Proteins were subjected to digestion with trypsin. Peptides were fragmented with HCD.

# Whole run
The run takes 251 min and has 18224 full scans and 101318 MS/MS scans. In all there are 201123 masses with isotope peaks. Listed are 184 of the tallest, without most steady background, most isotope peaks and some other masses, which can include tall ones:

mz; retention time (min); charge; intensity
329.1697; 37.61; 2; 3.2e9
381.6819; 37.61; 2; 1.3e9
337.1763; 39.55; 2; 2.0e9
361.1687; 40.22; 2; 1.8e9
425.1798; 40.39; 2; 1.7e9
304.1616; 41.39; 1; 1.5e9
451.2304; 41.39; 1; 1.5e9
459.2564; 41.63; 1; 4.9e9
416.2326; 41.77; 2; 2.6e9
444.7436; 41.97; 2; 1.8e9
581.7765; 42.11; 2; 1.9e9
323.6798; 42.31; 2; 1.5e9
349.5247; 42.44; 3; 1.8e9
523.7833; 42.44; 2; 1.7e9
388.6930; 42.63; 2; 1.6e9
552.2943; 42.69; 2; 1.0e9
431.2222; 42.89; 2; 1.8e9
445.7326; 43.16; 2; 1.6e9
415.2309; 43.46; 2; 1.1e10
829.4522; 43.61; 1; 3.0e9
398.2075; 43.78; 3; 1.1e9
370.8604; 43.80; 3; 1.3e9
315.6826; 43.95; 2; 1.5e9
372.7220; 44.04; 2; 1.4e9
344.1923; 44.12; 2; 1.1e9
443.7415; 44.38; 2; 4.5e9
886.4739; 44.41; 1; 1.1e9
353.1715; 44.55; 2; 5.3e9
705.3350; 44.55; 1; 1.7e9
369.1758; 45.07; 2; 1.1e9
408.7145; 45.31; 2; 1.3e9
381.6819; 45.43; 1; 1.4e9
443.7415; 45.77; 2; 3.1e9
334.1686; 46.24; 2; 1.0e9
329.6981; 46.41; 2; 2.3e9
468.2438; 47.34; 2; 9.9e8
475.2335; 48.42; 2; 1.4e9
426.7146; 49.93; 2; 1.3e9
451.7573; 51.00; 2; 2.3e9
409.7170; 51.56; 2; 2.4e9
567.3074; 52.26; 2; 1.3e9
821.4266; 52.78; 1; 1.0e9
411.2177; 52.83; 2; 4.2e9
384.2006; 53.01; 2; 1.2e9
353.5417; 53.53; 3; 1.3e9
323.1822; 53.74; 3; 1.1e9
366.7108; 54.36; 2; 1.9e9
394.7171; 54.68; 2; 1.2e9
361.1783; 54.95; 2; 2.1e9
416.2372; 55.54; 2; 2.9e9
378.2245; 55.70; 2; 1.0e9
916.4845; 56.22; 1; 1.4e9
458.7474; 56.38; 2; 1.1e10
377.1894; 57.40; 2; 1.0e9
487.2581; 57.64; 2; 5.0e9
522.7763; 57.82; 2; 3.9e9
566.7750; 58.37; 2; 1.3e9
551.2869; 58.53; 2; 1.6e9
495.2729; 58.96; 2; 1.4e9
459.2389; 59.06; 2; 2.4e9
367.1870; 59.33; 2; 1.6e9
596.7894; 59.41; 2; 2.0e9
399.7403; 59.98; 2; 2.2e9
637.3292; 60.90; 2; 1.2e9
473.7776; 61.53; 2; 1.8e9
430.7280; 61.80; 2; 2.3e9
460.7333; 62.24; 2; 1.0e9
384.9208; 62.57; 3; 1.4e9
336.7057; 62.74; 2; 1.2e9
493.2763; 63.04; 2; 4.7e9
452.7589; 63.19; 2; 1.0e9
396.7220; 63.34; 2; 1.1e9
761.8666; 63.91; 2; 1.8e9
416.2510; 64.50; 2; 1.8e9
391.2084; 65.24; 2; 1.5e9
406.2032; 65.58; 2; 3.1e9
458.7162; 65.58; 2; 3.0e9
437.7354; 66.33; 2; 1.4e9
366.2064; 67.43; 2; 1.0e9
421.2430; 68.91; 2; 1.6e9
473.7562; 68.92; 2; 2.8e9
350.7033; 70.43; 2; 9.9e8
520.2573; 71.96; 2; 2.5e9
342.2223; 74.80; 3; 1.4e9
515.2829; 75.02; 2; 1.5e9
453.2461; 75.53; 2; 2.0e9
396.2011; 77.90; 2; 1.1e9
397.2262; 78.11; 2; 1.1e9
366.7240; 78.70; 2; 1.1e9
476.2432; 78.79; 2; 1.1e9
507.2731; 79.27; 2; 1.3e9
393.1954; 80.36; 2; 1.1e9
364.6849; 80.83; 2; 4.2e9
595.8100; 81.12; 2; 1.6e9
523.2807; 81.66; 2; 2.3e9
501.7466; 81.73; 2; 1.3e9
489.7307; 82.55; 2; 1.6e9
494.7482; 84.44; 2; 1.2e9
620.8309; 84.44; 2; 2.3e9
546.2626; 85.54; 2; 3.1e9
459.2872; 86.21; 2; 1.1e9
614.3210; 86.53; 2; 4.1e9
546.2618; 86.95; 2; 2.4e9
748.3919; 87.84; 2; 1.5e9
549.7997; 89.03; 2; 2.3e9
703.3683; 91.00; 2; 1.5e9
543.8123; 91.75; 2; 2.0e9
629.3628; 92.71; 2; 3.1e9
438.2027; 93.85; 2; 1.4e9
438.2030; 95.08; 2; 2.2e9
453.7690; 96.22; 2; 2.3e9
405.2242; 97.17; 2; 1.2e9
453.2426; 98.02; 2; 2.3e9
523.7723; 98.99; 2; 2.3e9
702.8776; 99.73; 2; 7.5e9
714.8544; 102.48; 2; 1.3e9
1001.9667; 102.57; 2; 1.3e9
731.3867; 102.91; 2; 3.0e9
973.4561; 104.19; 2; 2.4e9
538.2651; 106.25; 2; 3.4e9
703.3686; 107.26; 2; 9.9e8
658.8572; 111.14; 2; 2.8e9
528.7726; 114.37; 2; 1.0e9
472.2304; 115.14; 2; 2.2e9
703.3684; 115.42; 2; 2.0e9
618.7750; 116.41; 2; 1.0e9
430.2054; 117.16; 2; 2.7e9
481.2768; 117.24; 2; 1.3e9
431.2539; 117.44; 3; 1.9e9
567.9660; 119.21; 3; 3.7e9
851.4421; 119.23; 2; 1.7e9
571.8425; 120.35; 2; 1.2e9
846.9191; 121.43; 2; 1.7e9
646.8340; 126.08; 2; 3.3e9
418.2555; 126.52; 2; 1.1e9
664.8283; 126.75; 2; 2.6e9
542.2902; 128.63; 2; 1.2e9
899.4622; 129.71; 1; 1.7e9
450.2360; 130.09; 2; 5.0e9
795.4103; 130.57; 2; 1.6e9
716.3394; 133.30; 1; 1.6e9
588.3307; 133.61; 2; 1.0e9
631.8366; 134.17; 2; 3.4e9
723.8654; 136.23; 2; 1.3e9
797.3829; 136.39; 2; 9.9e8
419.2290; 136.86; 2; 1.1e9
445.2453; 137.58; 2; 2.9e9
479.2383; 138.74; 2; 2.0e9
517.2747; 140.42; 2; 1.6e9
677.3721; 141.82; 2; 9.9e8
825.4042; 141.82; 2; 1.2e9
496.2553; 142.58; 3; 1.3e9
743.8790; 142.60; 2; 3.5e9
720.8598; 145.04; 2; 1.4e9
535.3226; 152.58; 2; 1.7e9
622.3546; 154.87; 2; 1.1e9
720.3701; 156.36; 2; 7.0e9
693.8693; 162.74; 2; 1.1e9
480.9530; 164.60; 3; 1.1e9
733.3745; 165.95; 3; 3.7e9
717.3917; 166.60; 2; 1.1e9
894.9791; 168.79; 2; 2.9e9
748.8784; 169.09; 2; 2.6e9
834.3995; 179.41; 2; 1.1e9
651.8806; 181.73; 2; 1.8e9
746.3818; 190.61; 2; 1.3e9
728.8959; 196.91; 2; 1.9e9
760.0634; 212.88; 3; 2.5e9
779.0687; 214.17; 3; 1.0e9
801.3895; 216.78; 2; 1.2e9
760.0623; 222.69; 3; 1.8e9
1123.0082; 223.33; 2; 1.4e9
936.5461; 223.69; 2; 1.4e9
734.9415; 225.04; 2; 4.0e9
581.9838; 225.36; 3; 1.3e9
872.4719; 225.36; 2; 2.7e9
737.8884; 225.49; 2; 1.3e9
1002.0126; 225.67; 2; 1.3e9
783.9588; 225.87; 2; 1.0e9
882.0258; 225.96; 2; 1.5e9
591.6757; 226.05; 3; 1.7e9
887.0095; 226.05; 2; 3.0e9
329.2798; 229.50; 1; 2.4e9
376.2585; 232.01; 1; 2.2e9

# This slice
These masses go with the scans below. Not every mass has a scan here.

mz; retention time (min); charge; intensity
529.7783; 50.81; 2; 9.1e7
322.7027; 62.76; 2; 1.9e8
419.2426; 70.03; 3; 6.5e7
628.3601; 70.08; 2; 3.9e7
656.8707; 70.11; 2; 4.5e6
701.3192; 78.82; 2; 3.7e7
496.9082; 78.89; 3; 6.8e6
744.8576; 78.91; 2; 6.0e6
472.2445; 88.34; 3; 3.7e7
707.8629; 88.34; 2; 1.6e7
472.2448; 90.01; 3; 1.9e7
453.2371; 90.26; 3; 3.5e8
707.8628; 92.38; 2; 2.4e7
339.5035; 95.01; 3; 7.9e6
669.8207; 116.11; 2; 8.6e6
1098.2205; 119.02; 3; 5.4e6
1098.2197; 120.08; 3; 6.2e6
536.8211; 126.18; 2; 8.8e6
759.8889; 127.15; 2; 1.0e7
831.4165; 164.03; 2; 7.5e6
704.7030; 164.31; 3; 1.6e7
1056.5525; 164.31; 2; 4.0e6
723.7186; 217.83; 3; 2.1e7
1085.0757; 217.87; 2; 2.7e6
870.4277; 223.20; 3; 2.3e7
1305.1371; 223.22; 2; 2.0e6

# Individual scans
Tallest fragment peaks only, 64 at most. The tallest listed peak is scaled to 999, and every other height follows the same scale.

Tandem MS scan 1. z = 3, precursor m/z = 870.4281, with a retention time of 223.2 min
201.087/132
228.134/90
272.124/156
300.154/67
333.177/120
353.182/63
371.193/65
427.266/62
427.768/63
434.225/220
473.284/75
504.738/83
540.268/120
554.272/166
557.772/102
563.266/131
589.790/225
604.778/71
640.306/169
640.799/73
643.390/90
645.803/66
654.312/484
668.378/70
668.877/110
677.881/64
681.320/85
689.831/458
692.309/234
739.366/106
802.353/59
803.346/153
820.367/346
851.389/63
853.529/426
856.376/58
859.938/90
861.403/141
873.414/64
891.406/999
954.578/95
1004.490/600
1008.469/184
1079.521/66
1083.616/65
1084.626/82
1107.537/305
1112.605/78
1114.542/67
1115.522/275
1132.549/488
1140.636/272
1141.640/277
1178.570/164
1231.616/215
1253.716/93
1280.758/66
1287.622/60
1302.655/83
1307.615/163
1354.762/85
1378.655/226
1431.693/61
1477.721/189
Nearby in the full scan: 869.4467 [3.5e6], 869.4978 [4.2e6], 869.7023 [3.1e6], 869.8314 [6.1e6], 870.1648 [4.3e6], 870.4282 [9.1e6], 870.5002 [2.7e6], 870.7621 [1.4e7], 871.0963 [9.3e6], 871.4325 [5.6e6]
Rank 1: WQNRFEFVAEAVQLAQEETGEK
Confidence: confident
Assignments: y3 +GEK 333.177; y4 +T 434.225; y5 +E 563.266; y6 +E 692.309; y7 +Q 820.367; y8 +A 891.406; y9 +L 1004.490; y10 +Q 1132.549; y11 +V 1231.616; y12 +A 1302.655; y13 +E 1431.693; b6 861.403; b7 +F 1008.469; b7²⁺ 504.738; b8 +V 1107.537; b8²⁺ 554.272; b9 +A 1178.570; b9²⁺ 589.790; b10 +E 1307.615; b10²⁺ 654.312; b11 +A 1378.655; b11²⁺ 689.831; b12 +V 1477.721; b12²⁺ 739.366; b14²⁺ +QL 859.938; y7-H2O 802.353; y7-NH3 803.346; y10-H2O 1114.542; y10-NH3 1115.522; y10-H2O²⁺ 557.772; b10-NH3²⁺ 645.803; b11-NH3²⁺ 681.320; b18-H2O²⁺ 1079.521; AE internal 201.087; VQ internal 228.134; AEA internal 272.124; VAE internal 300.154; VAEA internal 371.193

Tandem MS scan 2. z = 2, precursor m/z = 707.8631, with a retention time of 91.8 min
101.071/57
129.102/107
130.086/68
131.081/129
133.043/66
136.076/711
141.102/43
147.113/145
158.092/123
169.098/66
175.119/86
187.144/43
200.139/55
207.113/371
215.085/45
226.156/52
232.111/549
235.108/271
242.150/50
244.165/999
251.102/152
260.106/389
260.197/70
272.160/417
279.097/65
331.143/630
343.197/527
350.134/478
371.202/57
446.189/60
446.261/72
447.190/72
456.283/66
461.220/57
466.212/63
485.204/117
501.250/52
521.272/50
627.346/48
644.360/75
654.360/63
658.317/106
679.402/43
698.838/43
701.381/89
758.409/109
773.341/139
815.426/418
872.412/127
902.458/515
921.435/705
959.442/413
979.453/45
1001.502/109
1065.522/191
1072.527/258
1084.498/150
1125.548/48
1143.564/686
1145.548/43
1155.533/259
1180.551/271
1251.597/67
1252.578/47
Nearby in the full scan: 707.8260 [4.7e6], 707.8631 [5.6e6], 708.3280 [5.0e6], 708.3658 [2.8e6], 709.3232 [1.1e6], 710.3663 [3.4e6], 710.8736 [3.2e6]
Rank 1: [Carbamidomethyl]-TIALSVDSAESHK
Confidence: tentative
Assignments: y1 +K 147.113; y3 +SH 371.202; y6 +SAE 658.317; y7 +D 773.341; y8 +V 872.412; y9 +S 959.442; y10 +L 1072.527; y11 +A 1143.564; b2 +[Carbamidomethyl]-TI 272.160; b3 +A 343.197; b4 +L 456.283; y1-H2O 129.102; y1-NH3 130.086; y11-H2O 1125.548; a1 131.081; a2 244.165

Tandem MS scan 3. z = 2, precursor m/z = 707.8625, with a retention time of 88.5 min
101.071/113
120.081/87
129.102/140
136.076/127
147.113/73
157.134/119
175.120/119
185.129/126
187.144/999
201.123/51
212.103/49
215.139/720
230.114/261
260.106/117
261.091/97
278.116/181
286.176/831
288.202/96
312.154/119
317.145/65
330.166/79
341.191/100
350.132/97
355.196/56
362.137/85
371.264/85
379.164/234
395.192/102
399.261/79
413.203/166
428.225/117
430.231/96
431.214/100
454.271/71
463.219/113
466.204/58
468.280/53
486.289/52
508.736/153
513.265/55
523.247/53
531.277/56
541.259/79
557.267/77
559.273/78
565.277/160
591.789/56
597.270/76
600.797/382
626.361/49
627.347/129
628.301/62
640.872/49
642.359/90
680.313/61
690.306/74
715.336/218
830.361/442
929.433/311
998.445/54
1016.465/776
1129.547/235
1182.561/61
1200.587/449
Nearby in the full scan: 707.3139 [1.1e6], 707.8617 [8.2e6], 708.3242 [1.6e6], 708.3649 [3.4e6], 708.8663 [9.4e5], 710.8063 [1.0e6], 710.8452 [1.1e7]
Rank 1: TIALSVDSAESH[Carbamidomethyl]K
Confidence: fairly confident
Assignments: y1 +K 147.113; y2 +H[Carbamidomethyl] 341.191; y3 +S 428.225; y4 +E 557.267; y5 +A 628.301; y6 +S 715.336; y7 +D 830.361; y8 +V 929.433; y9 +S 1016.465; y9²⁺ 508.736; y10 +L 1129.547; y10²⁺ 565.277; y11 +A 1200.587; y11²⁺ 600.797; b2 +TI 215.139; b3 +A 286.176; b4 +L 399.261; b5 +S 486.289; y1-H2O 129.102; y9-H2O 998.445; y11-H2O²⁺ 591.789; b5-H2O 468.280; a2 187.144; a4 371.264; IA-CO internal 157.134; IA internal 185.129; LS internal 201.123

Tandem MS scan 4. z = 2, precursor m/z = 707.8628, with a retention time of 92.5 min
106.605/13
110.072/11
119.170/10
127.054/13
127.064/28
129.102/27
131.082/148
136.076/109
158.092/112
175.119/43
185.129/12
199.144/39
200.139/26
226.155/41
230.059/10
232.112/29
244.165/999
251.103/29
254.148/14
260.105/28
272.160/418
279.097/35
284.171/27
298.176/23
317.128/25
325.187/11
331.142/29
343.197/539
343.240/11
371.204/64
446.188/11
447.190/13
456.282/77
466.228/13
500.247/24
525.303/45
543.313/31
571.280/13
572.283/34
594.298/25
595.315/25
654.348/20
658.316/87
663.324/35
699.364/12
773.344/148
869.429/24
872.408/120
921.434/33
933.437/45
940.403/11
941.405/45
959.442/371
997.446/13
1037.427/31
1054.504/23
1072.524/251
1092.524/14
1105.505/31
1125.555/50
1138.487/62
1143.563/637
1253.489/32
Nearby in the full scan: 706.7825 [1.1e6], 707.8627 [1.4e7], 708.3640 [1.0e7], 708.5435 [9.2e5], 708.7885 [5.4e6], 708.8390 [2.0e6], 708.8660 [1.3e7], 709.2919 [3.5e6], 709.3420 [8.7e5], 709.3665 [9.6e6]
Rank 1: [Carbamidomethyl]-TIALSVDSAESHK
Confidence: tentative
Assignments: y2 +HK 284.171; y3 +S 371.204; y4 +E 500.247; y5 +A 571.280; y6 +S 658.316; y7 +D 773.344; y8 +V 872.408; y9 +S 959.442; y10 +L 1072.524; y11 +A 1143.563; y11²⁺ 572.283; b2 +[Carbamidomethyl]-TI 272.160; b3 +A 343.197; b4 +L 456.282; b5 +S 543.313; y1-H2O 129.102; y10-H2O 1054.504; y11-H2O 1125.555; b2-H2O 254.148; b3-H2O 325.187; b5-H2O 525.303; a1 131.082; a2 244.165; IA internal 185.129; imm. H 110.072

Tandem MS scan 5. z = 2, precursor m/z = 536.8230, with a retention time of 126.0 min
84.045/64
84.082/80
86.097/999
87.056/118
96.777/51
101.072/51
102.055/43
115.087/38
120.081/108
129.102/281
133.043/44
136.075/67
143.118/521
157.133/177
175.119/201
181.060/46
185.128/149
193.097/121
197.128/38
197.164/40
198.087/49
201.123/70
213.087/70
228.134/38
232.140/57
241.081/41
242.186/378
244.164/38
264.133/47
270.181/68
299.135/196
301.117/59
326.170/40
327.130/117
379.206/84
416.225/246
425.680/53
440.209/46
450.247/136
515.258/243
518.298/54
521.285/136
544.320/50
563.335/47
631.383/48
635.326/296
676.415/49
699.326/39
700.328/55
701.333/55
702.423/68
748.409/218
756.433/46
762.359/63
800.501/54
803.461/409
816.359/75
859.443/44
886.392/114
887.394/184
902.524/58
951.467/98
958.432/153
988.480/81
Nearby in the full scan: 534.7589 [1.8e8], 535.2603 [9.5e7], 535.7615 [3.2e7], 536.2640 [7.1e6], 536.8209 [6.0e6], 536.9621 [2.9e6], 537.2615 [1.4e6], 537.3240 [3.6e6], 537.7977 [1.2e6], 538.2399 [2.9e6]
Rank 1: [Carbamidomethyl]-LVTALITER
Confidence: leaning
Assignments: y1 +R 175.119; y4 +ITE 518.298; y5 +L 631.383; y6 +A 702.423; y7 +T 803.461; y8 +V 902.524; b2 +[Carbamidomethyl]-LV 270.181; a1 143.118; a2 242.186; imm. E-H2O 84.045; imm. L/I 86.097; imm. E 102.055

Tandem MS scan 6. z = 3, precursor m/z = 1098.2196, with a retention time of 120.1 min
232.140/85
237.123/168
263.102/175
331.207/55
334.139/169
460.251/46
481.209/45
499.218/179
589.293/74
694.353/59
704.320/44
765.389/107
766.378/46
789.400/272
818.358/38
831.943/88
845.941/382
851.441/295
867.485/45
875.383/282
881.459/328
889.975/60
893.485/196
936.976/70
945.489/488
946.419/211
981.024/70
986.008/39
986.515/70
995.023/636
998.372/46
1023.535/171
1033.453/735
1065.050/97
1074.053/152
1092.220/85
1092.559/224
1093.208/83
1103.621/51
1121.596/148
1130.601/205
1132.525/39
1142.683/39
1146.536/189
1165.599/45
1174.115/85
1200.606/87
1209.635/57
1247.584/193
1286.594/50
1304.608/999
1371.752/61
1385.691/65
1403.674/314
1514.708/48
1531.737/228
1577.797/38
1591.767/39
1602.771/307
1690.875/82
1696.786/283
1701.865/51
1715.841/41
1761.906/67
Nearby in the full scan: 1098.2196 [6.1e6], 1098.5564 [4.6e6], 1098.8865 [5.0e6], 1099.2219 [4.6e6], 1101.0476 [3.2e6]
Rank 1: GKIEEHAKPISDSNAIAQVGTISAGNDEEVGR
Confidence: confident
Assignments: y2 +GR 232.140; y3 +V 331.207; y4 +E 460.251; y5 +E 589.293; y6 +D 704.320; y7 +N 818.358; y8 +G 875.383; y9 +A 946.419; y10 +S 1033.453; y11 +I 1146.536; y12 +T 1247.584; y13 +G 1304.608; y14 +V 1403.674; y15 +Q 1531.737; y15²⁺ 766.378; y16 +A 1602.771; y17 +I 1715.841; b6 694.353; b7 +A 765.389; b8 +K 893.485; b10 +PI 1103.621; b15 1577.797; b15²⁺ 789.400; b16 +I 1690.875; b16²⁺ 845.941; b17 +A 1761.906; b17²⁺ 881.459; b18²⁺ +Q 945.489; b19²⁺ +V 995.023; b20²⁺ +G 1023.535; b21²⁺ +T 1074.053; b22²⁺ +I 1130.601; b23²⁺ +S 1174.115; b24²⁺ +A 1209.635; y13-H2O 1286.594; y15-NH3 1514.708; b18-NH3²⁺ 936.976; b19-NH3²⁺ 986.515; b21-H2O²⁺ 1065.050; b22-H2O²⁺ 1121.596; b23-NH3²⁺ 1165.599; precursor-H2O³⁺ 1092.220; precursor-H2O³⁺ isotope 1092.559

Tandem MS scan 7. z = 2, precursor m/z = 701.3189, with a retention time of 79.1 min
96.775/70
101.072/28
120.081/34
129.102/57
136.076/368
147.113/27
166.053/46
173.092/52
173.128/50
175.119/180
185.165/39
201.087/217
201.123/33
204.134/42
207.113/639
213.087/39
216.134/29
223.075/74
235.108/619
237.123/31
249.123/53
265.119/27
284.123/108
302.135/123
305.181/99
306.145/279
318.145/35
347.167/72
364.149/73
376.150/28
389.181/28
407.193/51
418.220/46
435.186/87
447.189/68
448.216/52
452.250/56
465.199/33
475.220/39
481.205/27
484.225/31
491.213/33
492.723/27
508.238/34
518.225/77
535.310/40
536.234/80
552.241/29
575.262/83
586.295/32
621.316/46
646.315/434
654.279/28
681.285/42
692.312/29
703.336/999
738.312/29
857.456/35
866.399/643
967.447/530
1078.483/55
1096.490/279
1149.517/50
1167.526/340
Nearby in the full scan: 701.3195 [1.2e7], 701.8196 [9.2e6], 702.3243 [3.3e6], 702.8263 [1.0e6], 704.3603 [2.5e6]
Rank 1: AYAETYGPTTGDR
Confidence: confident
Assignments: y1 +R 175.119; y3 +GD 347.167; y4 +T 448.216; y6 +PT 646.315; y7 +G 703.336; y8 +Y 866.399; y9 +T 967.447; y9²⁺ 484.225; y10 +E 1096.490; y11 +A 1167.526; b2 +AY 235.108; b3 +A 306.145; b4 +E 435.186; b5 +T 536.234; y9-H2O²⁺ 475.220; y10-H2O 1078.483; y11-H2O 1149.517; y11-H2O²⁺ 575.262; b5-H2O 518.225; b6-H2O 681.285; b7-H2O 738.312; a2 207.113; a4 407.193; a5 508.238; precursor-H2O²⁺ 692.312; AE-CO internal 173.092; AE internal 201.087; TY-CO internal 237.123; TY internal 265.119; AET-H2O internal 284.123; AET internal 302.135; YGP internal 318.145; YAE internal 364.149; YAET internal 465.199; imm. Y 136.076

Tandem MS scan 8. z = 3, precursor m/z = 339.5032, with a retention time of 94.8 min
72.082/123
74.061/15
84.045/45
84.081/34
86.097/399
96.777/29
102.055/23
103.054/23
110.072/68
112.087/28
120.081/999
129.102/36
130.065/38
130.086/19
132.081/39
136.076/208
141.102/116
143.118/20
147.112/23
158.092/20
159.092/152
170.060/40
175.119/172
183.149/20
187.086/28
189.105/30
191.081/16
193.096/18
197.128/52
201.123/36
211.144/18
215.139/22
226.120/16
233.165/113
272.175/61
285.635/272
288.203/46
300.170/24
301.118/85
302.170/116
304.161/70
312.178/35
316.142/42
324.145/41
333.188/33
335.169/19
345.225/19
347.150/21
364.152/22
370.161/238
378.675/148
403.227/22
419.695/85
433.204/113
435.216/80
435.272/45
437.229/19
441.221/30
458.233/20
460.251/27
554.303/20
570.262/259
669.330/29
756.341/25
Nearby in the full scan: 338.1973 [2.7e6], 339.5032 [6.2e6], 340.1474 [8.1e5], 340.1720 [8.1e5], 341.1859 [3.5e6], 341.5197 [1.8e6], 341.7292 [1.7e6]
Rank 1: FLWHEER
Confidence: confident
Assignments: y1 +R 175.119; y2 +E 304.161; y3 +E 433.204; y4 +H 570.262; y4²⁺ 285.635; y5 +W 756.341; y5²⁺ 378.675; y6²⁺ +L 435.216; y1-NH3 158.092; y5-NH3²⁺ 370.161; a2 233.165; LW-CO internal 272.175; LW internal 300.170; WH internal 324.145; LWH internal 437.229; imm. E-H2O 84.045; imm. L/I 86.097; imm. E 102.055; imm. H 110.072; imm. R-NH3 112.087; imm. F 120.081; imm. W 159.092

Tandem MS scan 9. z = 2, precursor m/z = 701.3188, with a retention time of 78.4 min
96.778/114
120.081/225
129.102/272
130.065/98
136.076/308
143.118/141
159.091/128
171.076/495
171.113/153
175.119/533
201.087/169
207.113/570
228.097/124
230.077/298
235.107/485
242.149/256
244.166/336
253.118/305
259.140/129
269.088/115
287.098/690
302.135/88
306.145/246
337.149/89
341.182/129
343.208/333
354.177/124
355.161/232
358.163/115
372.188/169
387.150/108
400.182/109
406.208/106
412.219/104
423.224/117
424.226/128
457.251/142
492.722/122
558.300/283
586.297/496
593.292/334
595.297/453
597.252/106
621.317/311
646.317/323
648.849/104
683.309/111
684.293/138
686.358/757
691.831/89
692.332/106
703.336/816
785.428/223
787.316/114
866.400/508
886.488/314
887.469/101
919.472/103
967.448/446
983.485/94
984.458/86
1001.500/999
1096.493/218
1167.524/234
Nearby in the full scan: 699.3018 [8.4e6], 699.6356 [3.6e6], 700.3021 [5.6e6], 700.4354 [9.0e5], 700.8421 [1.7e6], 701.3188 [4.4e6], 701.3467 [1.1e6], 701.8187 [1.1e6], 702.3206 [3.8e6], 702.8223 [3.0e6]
The same precursor as scan 7. Shared peaks include that scan's b3, y1, y6, y7, y8, y9, y10 and y11.
Rank 1: AYAETYGPTTGDR
Confidence: confident
Assignments: y1 +R 175.119; y6 646.317; y7 +G 703.336; y8 +Y 866.400; y9 +T 967.448; y10 +E 1096.493; y11 +A 1167.524; b2 +AY 235.107; b3 +A 306.145; a2 207.113; AET internal 302.135; imm. Y 136.076

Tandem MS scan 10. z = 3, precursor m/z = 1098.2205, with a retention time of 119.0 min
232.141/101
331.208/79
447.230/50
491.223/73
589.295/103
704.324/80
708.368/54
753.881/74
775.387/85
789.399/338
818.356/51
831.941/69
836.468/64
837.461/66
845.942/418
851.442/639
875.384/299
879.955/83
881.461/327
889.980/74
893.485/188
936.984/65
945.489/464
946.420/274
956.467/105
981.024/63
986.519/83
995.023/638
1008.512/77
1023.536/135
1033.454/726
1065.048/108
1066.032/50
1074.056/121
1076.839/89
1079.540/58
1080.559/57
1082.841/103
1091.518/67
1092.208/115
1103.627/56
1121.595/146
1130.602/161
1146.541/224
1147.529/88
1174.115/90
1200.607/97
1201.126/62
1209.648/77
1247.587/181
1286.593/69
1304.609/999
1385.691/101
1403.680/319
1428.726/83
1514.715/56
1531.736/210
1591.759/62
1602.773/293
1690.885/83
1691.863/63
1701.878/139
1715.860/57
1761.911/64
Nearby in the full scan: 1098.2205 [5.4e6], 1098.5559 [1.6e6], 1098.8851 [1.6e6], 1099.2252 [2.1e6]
Same precursor as scan 6. The peaks in common include scan 6's y10, y11, y12, y13, y14, y15, y16 and y17.
Rank 1: GKIEEHAKPISDSNAIAQVGTISAGNDEEVGR
Confidence: confident
Assignments: y2 +GR 232.141; y3 +V 331.208; y5 +EE 589.295; y6 +D 704.324; y8 +GN 875.384; y9 +A 946.420; y10 +S 1033.454; y11 +I 1146.541; y12 +T 1247.587; y13 +G 1304.609; y14 +V 1403.680; y15 +Q 1531.736; y16 +A 1602.773; y17 +I 1715.860; b8 893.485; b10 +PI 1103.627; b14²⁺ 753.881; b15²⁺ +A 789.399; b16 +I 1690.885; b16²⁺ 845.942; b17 +A 1761.911; b17²⁺ 881.461; b18²⁺ +Q 945.489; b19²⁺ +V 995.023; b20²⁺ +G 1023.536; b21²⁺ +T 1074.056; b22²⁺ +I 1130.602; b23²⁺ +S 1174.115; y13-H2O 1286.593; y15-NH3 1514.715; b18-NH3²⁺ 936.984; b19-NH3²⁺ 986.519; b21-H2O²⁺ 1065.048; b22-H2O²⁺ 1121.595; b24-NH3²⁺ 1201.126; precursor-H2O³⁺ 1092.208

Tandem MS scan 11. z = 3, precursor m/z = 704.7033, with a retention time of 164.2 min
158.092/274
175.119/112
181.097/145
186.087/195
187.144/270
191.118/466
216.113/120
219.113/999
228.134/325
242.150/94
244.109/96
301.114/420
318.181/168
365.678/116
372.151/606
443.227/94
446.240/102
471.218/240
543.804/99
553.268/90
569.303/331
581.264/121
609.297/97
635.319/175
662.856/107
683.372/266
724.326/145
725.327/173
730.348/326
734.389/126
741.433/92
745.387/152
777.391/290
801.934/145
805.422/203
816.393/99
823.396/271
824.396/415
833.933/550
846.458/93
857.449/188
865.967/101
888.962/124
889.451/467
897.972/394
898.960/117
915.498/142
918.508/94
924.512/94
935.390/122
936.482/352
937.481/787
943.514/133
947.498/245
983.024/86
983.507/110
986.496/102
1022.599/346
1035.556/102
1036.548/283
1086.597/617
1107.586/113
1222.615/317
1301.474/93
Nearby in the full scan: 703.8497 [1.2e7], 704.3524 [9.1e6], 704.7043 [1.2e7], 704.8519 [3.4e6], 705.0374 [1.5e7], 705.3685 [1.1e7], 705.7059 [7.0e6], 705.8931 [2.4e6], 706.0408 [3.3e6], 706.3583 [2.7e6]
Rank 1: FAVQLNDTHPAIAVAELM[Oxidation]R
Confidence: confident
Assignments: y1 +R 175.119; y5 635.319; y6 +V 734.389; y7 +A 805.422; y8 +I 918.508; y10 +PA 1086.597; y10²⁺ 543.804; y12²⁺ +TH 662.856; y14²⁺ +ND 777.391; y15²⁺ +L 833.933; y17²⁺ +VQ 947.498; y18²⁺ +A 983.024; b2 +FA 219.113; b3 +V 318.181; b4 +Q 446.240; y1-NH3 158.092; y10-CH4SO 1022.599; y14-CH4SO²⁺ 745.387; y15-CH4SO²⁺ 801.934; y16-H2O²⁺ 888.962; y17-CH4SO²⁺ 915.498; a2 191.118; precursor-CH4SO³⁺ 683.372; AVA internal 242.150; QLND internal 471.218

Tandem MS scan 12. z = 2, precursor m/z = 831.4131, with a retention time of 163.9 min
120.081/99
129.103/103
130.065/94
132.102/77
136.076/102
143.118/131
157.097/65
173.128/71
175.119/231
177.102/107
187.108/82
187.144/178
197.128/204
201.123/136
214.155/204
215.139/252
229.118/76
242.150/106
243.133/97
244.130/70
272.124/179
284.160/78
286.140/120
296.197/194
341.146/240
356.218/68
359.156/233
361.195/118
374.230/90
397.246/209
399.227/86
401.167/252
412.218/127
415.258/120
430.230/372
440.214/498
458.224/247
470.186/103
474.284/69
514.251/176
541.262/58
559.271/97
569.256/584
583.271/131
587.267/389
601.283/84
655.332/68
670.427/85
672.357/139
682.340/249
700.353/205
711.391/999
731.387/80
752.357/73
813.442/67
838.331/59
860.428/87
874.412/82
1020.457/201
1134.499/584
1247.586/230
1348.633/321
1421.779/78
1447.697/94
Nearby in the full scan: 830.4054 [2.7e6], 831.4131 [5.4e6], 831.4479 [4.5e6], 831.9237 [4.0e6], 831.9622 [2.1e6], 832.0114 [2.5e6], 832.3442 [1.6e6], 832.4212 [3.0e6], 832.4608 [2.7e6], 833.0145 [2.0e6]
Rank 1: ITVTINC[Carbamidomethyl]EQELWR
Confidence: fairly confident
Assignments: y1 +R 175.119; y2 +W 361.195; y3 +L 474.284; y5 +QE 731.387; y6 +E 860.428; y7 +C[Carbamidomethyl] 1020.457; y8 +N 1134.499; y9 +I 1247.586; y10 +T 1348.633; y11 +V 1447.697; b2 +IT 215.139; b4 +VT 415.258; b2-H2O 197.128; b3-H2O 296.197; b4-H2O 397.246; a2 187.144

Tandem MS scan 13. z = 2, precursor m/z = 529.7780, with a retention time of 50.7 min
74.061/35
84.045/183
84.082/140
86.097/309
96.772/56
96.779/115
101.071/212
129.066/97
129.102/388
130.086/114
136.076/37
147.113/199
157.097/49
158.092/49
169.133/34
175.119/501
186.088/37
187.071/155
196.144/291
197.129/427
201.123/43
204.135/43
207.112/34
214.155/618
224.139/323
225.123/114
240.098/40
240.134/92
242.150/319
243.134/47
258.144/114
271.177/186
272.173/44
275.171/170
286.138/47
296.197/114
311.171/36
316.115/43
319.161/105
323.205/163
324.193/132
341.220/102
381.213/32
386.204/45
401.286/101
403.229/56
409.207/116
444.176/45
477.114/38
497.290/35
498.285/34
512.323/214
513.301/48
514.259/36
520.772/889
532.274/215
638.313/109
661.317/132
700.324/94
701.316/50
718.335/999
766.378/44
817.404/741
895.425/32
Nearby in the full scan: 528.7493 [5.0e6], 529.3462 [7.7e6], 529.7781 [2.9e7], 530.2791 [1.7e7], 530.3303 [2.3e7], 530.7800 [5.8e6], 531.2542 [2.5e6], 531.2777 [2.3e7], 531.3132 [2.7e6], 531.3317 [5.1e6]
Rank 1: QLVGEEQQK
Confidence: confident
Assignments: y1 +K 147.113; y2 +Q 275.171; y3 +Q 403.229; y4 +E 532.274; y5 +E 661.317; y6 +G 718.335; y7 +V 817.404; y7²⁺ 409.207; b2 +QL 242.150; b3 +V 341.220; y1-H2O 129.102; y1-NH3 130.086; y2-NH3 258.144; y3-NH3 386.204; y4-H2O 514.259; y6-H2O 700.324; y6-NH3 701.316; b2-H2O 224.139; b2-NH3 225.123; b3-H2O 323.205; b3-NH3 324.193; b4-NH3 381.213; b6-H2O 638.313; b7-H2O 766.378; b8-NH3 895.425; a1 101.071; a2 214.155; precursor-H2O²⁺ 520.772; VG internal 157.097; GE internal 187.071; VGE internal 286.138; GEE internal 316.115; imm. E-H2O 84.045; imm. K-NH3 84.082; imm. L/I 86.097

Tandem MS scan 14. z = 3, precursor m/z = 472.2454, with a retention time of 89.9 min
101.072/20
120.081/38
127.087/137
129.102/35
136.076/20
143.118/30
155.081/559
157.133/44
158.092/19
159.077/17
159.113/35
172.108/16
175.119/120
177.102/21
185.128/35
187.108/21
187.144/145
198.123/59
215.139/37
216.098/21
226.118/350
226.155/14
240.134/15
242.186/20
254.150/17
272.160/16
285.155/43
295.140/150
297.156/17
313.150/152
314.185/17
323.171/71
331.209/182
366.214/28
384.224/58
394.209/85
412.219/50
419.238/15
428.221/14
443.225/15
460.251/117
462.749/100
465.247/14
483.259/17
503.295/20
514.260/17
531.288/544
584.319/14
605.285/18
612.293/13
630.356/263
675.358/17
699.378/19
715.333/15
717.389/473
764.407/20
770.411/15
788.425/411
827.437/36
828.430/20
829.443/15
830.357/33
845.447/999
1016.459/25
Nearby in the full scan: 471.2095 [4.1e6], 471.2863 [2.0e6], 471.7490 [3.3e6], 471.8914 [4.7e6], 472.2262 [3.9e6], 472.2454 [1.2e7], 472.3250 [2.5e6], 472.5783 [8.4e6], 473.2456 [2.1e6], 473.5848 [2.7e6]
Rank 1: TIALSVDSAESH[Carbamidomethyl]K
Confidence: doubtful
Assignments: y3 +SH[Carbamidomethyl]K 428.221; y6 +SAE 715.333; y7 +D 830.357; y9 +SV 1016.459; b2 +TI 215.139; y1-H2O 129.102; a2 187.144

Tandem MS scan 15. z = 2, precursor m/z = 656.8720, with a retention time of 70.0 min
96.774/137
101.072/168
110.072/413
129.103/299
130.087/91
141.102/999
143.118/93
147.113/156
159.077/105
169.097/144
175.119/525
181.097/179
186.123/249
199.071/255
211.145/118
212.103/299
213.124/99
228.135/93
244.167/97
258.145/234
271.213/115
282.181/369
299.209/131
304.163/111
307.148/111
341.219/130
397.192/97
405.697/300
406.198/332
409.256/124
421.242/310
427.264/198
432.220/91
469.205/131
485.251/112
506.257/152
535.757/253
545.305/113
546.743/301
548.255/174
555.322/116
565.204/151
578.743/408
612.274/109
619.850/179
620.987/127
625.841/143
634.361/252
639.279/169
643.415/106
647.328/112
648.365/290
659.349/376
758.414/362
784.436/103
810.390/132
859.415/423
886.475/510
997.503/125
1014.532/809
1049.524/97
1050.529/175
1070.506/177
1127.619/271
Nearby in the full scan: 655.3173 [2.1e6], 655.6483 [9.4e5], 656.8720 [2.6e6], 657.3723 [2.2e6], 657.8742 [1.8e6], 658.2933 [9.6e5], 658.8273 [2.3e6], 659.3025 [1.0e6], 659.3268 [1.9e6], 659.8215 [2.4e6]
Rank 1: [Carbamidomethyl]-KLQQVNLQER
Confidence: leaning
Other contenders: K[Carbamidomethyl]LQQVNLQER - doubtful
Assignments under the best match: y1 +R 175.119; y2 +E 304.163; y3 +Q 432.220; y4 +L 545.305; y5 +N 659.349; y6 +V 758.414; y7 +Q 886.475; y8 +Q 1014.532; y9 +L 1127.619; b1 +[Carbamidomethyl]-K 186.123; b2 +L 299.209; b3 +Q 427.264; b4 +Q 555.322; y8-NH3 997.503; b2-NH3 282.181; b3-H2O 409.256; a2 271.213; precursor-NH3²⁺ 648.365; imm. Q 101.072

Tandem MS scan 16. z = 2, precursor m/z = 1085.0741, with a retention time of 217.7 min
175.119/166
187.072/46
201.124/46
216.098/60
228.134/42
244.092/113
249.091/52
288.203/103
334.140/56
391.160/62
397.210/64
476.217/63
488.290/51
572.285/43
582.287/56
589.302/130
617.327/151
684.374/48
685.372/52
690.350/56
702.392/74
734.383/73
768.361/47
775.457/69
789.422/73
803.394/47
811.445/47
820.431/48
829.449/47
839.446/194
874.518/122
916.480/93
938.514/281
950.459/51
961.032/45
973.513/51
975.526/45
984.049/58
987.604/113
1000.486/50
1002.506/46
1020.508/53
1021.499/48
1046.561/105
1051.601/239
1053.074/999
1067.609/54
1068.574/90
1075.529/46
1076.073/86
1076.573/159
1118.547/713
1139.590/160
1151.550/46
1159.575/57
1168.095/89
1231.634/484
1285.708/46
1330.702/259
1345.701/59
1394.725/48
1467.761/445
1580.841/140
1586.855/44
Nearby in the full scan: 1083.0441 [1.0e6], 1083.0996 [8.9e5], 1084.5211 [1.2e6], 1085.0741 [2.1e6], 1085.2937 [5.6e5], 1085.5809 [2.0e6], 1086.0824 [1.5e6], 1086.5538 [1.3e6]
Rank 1: TM[Oxidation]LNLLHVLPAFADEAELR
Confidence: confident
Assignments: y1 +R 175.119; y2 +L 288.203; y4 +AE 488.290; y5 +E 617.327; y7 +AD 803.394; y8 +F 950.459; y9 +A 1021.499; y10 +P 1118.547; y11 +L 1231.634; y12 +V 1330.702; y13 +H 1467.761; y13²⁺ 734.383; y14 +L 1580.841; y17²⁺ +LNL 961.032; b2 +TM[Oxidation] 249.091; b4 +LN 476.217; b5 +L 589.302; b6 +L 702.392; b7 +H 839.446; b8 +V 938.514; b9 +L 1051.601; b6-H2O 684.374; b8-CH4SO 874.518; b9-CH4SO 987.604; a7 811.445; precursor-CH4SO²⁺ 1053.074; precursor-H2O²⁺ 1076.073; precursor-NH3²⁺ 1076.573; AD internal 187.072; LN internal 228.134; FAD internal 334.140

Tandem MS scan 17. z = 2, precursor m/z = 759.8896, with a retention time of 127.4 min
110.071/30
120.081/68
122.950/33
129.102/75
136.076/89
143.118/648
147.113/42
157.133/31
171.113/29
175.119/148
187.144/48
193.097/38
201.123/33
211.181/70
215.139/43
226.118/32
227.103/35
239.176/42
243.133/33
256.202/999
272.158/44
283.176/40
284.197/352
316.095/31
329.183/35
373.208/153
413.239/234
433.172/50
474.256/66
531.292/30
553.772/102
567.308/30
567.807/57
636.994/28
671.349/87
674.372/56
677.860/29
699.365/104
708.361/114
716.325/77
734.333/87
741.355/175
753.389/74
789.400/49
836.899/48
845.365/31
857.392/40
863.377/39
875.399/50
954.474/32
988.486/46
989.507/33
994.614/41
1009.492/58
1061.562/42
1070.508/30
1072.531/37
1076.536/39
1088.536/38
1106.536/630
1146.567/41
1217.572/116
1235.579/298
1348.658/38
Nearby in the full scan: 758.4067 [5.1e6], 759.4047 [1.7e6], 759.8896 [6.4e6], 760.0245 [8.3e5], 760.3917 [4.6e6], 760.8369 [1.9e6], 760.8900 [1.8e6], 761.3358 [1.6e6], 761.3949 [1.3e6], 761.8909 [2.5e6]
Rank 1: [Carbamidomethyl]-LIEPGYDSLTPEK
Confidence: fairly confident
Assignments: y1 +K 147.113; y3 +PE 373.208; y4 +T 474.256; y6 +SL 674.372; y7 +D 789.400; y9 +GY 1009.492; y10 +P 1106.536; y10²⁺ 553.772; y11 +E 1235.579; y12 +I 1348.658; b1 +[Carbamidomethyl]-L 171.113; b2 +I 284.197; b3 +E 413.239; b5 +PG 567.308; b10 1146.567; y1-H2O 129.102; y10-H2O 1088.536; y11-H2O 1217.572; a1 143.118; a2 256.202; LT-CO internal 187.144; SL internal 201.123; LT internal 215.139; EP internal 227.103; IE internal 243.133; PGYD internal 433.172; imm. Y 136.076

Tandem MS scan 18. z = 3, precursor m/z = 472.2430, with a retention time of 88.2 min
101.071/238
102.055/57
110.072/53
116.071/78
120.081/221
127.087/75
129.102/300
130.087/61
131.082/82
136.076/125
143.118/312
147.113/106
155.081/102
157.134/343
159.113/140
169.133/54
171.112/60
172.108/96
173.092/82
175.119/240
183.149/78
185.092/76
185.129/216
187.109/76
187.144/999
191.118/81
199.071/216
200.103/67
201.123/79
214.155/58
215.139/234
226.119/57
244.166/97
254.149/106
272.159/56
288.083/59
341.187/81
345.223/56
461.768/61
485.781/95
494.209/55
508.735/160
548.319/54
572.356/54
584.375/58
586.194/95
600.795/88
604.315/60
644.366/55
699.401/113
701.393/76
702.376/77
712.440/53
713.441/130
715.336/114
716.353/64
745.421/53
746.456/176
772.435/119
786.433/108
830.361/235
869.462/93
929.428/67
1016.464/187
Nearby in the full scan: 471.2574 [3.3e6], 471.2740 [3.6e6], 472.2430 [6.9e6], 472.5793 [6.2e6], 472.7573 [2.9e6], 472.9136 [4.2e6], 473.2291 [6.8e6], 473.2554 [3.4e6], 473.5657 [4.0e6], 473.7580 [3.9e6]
The same neutral mass as scan 3, at another charge and at about the same time. The peaks in common include that scan's b2, y1, y6, y7, y8, y9, y9²⁺ and y11²⁺.
Rank 1: TIALSVDSAESH[Carbamidomethyl]K
Confidence: leaning
Assignments: y1 +K 147.113; y6 715.336; y7 +D 830.361; y8 +V 929.428; y9 +S 1016.464; y9²⁺ 508.735; y11²⁺ +AL 600.795; b2 +TI 215.139; y1-H2O 129.102; y1-NH3 130.087; a2 187.144; ALS-H2O internal 254.149; ALS internal 272.159; imm. E 102.055; imm. H 110.072

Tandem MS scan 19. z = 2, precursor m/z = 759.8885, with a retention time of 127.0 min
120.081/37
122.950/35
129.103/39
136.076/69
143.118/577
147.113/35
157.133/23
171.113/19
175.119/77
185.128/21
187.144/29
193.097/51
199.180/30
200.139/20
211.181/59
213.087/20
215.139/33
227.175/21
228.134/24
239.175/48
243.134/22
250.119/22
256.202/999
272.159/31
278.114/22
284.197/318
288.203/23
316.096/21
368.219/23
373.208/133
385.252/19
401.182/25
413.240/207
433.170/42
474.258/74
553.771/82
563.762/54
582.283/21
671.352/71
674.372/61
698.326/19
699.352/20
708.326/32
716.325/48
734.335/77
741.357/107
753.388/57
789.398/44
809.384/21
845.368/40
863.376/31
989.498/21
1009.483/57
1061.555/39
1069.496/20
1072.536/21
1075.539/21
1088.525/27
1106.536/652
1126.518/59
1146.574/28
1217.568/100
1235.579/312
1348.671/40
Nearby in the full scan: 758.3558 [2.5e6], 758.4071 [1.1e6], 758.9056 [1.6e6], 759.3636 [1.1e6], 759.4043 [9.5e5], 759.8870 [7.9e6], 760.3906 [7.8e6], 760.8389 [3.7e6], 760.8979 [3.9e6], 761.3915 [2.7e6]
Same precursor as scan 17 and at about the same time. Recurring here: that scan's y4, y6, y7, y9, y10, y10²⁺, y11 and y12.
Rank 1: [Carbamidomethyl]-LIEPGYDSLTPEK
Confidence: fairly confident
Assignments: y1 +K 147.113; y3 +PE 373.208; y4 +T 474.258; y6 +SL 674.372; y7 +D 789.398; y9 +GY 1009.483; y10 +P 1106.536; y10²⁺ 553.771; y11 +E 1235.579; y12 +I 1348.671; b1 +[Carbamidomethyl]-L 171.113; b2 +I 284.197; b3 +E 413.240; b10 1146.574; y1-H2O 129.103; y10-H2O 1088.525; y11-H2O 1217.568; a1 143.118; a2 256.202; LT-CO internal 187.144; LT internal 215.139; IE internal 243.134; PGYD internal 433.170; imm. Y 136.076

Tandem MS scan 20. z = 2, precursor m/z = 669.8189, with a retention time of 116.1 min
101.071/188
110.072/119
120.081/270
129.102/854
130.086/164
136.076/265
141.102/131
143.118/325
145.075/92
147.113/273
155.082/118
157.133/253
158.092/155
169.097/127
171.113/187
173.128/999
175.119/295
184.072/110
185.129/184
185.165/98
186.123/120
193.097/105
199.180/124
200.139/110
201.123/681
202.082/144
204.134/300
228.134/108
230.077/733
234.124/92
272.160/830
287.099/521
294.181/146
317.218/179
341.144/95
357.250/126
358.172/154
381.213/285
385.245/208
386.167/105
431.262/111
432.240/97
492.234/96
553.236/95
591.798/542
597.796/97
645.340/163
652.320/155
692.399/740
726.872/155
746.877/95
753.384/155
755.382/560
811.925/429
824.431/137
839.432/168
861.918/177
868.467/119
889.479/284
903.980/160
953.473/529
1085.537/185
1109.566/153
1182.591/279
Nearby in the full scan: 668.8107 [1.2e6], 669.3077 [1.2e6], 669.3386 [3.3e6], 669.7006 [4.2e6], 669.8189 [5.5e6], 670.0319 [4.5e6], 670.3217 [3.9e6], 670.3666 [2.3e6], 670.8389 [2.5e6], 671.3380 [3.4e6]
Rank 1: NDGVNM[Oxidation]PTLSFK
Confidence: confident
Assignments: y1 +K 147.113; y2 +F 294.181; y3 +S 381.213; y6 +PTL 692.399; y7 +M[Oxidation] 839.432; y8 +N 953.473; y10 +GV 1109.566; b2 +ND 230.077; b3 +G 287.099; b4 +V 386.167; y1-H2O 129.102; y1-NH3 130.086; y8-CH4SO 889.479; a2 202.082; a4 358.172; imm. F 120.081

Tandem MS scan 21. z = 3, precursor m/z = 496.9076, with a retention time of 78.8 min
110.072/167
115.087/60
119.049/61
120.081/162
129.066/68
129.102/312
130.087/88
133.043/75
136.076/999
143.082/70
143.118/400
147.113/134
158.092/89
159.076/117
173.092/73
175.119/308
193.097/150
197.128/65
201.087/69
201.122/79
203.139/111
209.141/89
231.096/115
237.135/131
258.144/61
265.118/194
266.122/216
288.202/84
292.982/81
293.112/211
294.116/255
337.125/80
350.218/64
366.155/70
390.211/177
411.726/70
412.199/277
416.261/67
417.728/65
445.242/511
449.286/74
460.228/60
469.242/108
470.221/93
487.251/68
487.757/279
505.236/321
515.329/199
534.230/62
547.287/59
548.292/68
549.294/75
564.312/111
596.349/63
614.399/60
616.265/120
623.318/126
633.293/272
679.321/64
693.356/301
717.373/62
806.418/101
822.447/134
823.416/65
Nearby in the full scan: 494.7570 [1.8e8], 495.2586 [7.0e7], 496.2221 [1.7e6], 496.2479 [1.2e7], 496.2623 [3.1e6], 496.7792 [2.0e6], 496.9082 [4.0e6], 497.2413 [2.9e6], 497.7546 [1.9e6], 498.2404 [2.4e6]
Rank 1: HVLVDEYQDTNR
Confidence: confident
Assignments: y1 +R 175.119; y3 +TN 390.211; y4 +D 505.236; y5 +Q 633.293; b2 +HV 237.135; b3 +L 350.218; b4 +V 449.286; b5 +D 564.312; b6 +E 693.356; y1-NH3 158.092; y5-NH3 616.265; a2 209.141; imm. H 110.072; imm. Y 136.076

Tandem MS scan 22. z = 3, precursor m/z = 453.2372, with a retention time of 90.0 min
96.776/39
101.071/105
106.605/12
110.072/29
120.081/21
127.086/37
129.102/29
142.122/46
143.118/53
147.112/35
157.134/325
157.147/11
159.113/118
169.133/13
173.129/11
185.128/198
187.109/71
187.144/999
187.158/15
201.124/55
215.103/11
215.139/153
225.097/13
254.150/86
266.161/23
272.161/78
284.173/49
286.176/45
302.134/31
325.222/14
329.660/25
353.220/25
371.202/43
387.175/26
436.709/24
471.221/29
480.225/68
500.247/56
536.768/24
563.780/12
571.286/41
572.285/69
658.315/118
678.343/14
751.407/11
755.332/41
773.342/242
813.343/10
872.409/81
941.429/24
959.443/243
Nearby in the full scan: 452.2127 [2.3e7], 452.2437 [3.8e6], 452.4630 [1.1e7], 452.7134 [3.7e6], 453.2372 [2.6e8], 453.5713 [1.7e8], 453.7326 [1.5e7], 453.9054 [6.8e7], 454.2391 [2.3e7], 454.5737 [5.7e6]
Compared with scan 3, the neutral mass is about 57.02 Da lighter. The peaks in common include that scan's b2, b3 and y1. Moved by the same mass: scan 3's y2 to 284.173, y3 to 371.202, y4 to 500.247, y5 to 571.286, y6 to 658.315.
Rank 1: TIALSVDSAESHK
Confidence: confident
Assignments: y1 +K 147.112; y2 +H 284.173; y3 +S 371.202; y4 +E 500.247; y5 +A 571.286; y6 +S 658.315; y6²⁺ 329.660; y7 +D 773.342; y7²⁺ 387.175; y8 +V 872.409; y8²⁺ 436.709; y9 +S 959.443; y9²⁺ 480.225; y10²⁺ +L 536.768; y11²⁺ +A 572.285; b2 +TI 215.139; b3 +A 286.176; y1-H2O 129.102; y2-H2O 266.161; y7-H2O 755.332; y9-H2O 941.429; y9-H2O²⁺ 471.221; a2 187.144; IA-CO internal 157.134; SV-CO internal 159.113; LS-CO internal 173.129; IA internal 185.128; SV internal 187.109; LS internal 201.124; VD internal 215.103; SH internal 225.097; ALS-H2O internal 254.150; ALS internal 272.161; SVD internal 302.134; imm. H 110.072

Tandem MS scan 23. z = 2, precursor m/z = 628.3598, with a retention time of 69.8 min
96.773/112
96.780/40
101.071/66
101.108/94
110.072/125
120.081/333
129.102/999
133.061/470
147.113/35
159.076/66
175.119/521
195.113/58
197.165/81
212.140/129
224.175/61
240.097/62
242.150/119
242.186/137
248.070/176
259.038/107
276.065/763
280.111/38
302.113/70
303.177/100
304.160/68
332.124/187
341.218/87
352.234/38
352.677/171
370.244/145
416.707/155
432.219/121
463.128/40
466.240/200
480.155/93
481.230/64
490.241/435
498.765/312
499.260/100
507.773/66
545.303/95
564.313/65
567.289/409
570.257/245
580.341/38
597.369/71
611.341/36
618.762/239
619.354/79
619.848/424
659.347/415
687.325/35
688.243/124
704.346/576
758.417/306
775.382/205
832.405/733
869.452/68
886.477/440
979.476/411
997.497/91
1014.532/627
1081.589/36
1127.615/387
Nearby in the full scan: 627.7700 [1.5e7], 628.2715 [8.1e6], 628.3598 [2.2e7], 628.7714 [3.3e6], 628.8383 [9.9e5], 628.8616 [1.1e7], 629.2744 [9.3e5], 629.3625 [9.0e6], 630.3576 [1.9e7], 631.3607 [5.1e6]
Rank 1: KLQQVNLQER
Confidence: confident
Assignments: y1 +R 175.119; y2 +E 304.160; y3 +Q 432.219; y4 +L 545.303; y5 +N 659.347; y6 +V 758.417; y7 +Q 886.477; y8 +Q 1014.532; y8²⁺ 507.773; y9 +L 1127.615; y9²⁺ 564.313; b2 +KL 242.186; b3 +Q 370.244; b5 +QV 597.369; b9 1081.589; y7-NH3 869.452; y8-NH3 997.497; y8-H2O²⁺ 498.765; y8-NH3²⁺ 499.260; b2-H2O 224.175; b3-H2O 352.234; b5-NH3 580.341; a1 101.108; precursor-H2O²⁺ 619.354; precursor-NH3²⁺ 619.848; imm. Q 101.071

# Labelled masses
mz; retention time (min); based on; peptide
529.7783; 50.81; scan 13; QLVGEEQQK
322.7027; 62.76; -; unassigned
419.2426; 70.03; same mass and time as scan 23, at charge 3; KLQQVNLQER
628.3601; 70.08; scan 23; KLQQVNLQER
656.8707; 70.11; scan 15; [Carbamidomethyl]-KLQQVNLQER (site uncertain)
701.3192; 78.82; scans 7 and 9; AYAETYGPTTGDR
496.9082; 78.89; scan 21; HVLVDEYQDTNR
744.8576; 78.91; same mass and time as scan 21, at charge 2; HVLVDEYQDTNR
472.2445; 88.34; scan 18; TIALSVDSAESH[Carbamidomethyl]K (uncertain)
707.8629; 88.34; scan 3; TIALSVDSAESH[Carbamidomethyl]K
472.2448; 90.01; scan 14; TIALSVDSAESH[Carbamidomethyl]K (only a guess)
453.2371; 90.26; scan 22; TIALSVDSAESHK
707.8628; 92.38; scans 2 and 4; [Carbamidomethyl]-TIALSVDSAESHK (only a guess)
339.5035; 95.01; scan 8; FLWHEER
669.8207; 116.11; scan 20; NDGVNM[Oxidation]PTLSFK
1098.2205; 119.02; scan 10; GKIEEHAKPISDSNAIAQVGTISAGNDEEVGR
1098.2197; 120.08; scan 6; GKIEEHAKPISDSNAIAQVGTISAGNDEEVGR
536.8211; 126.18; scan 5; [Carbamidomethyl]-LVTALITER (uncertain)
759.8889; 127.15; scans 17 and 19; [Carbamidomethyl]-LIEPGYDSLTPEK
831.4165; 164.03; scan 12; ITVTINC[Carbamidomethyl]EQELWR
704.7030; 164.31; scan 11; FAVQLNDTHPAIAVAELM[Oxidation]R
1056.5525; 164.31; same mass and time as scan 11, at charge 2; FAVQLNDTHPAIAVAELM[Oxidation]R
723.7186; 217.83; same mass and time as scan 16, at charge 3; TM[Oxidation]LNLLHVLPAFADEAELR
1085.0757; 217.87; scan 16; TM[Oxidation]LNLLHVLPAFADEAELR
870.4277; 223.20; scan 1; WQNRFEFVAEAVQLAQEETGEK
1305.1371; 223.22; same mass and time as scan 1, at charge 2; WQNRFEFVAEAVQLAQEETGEK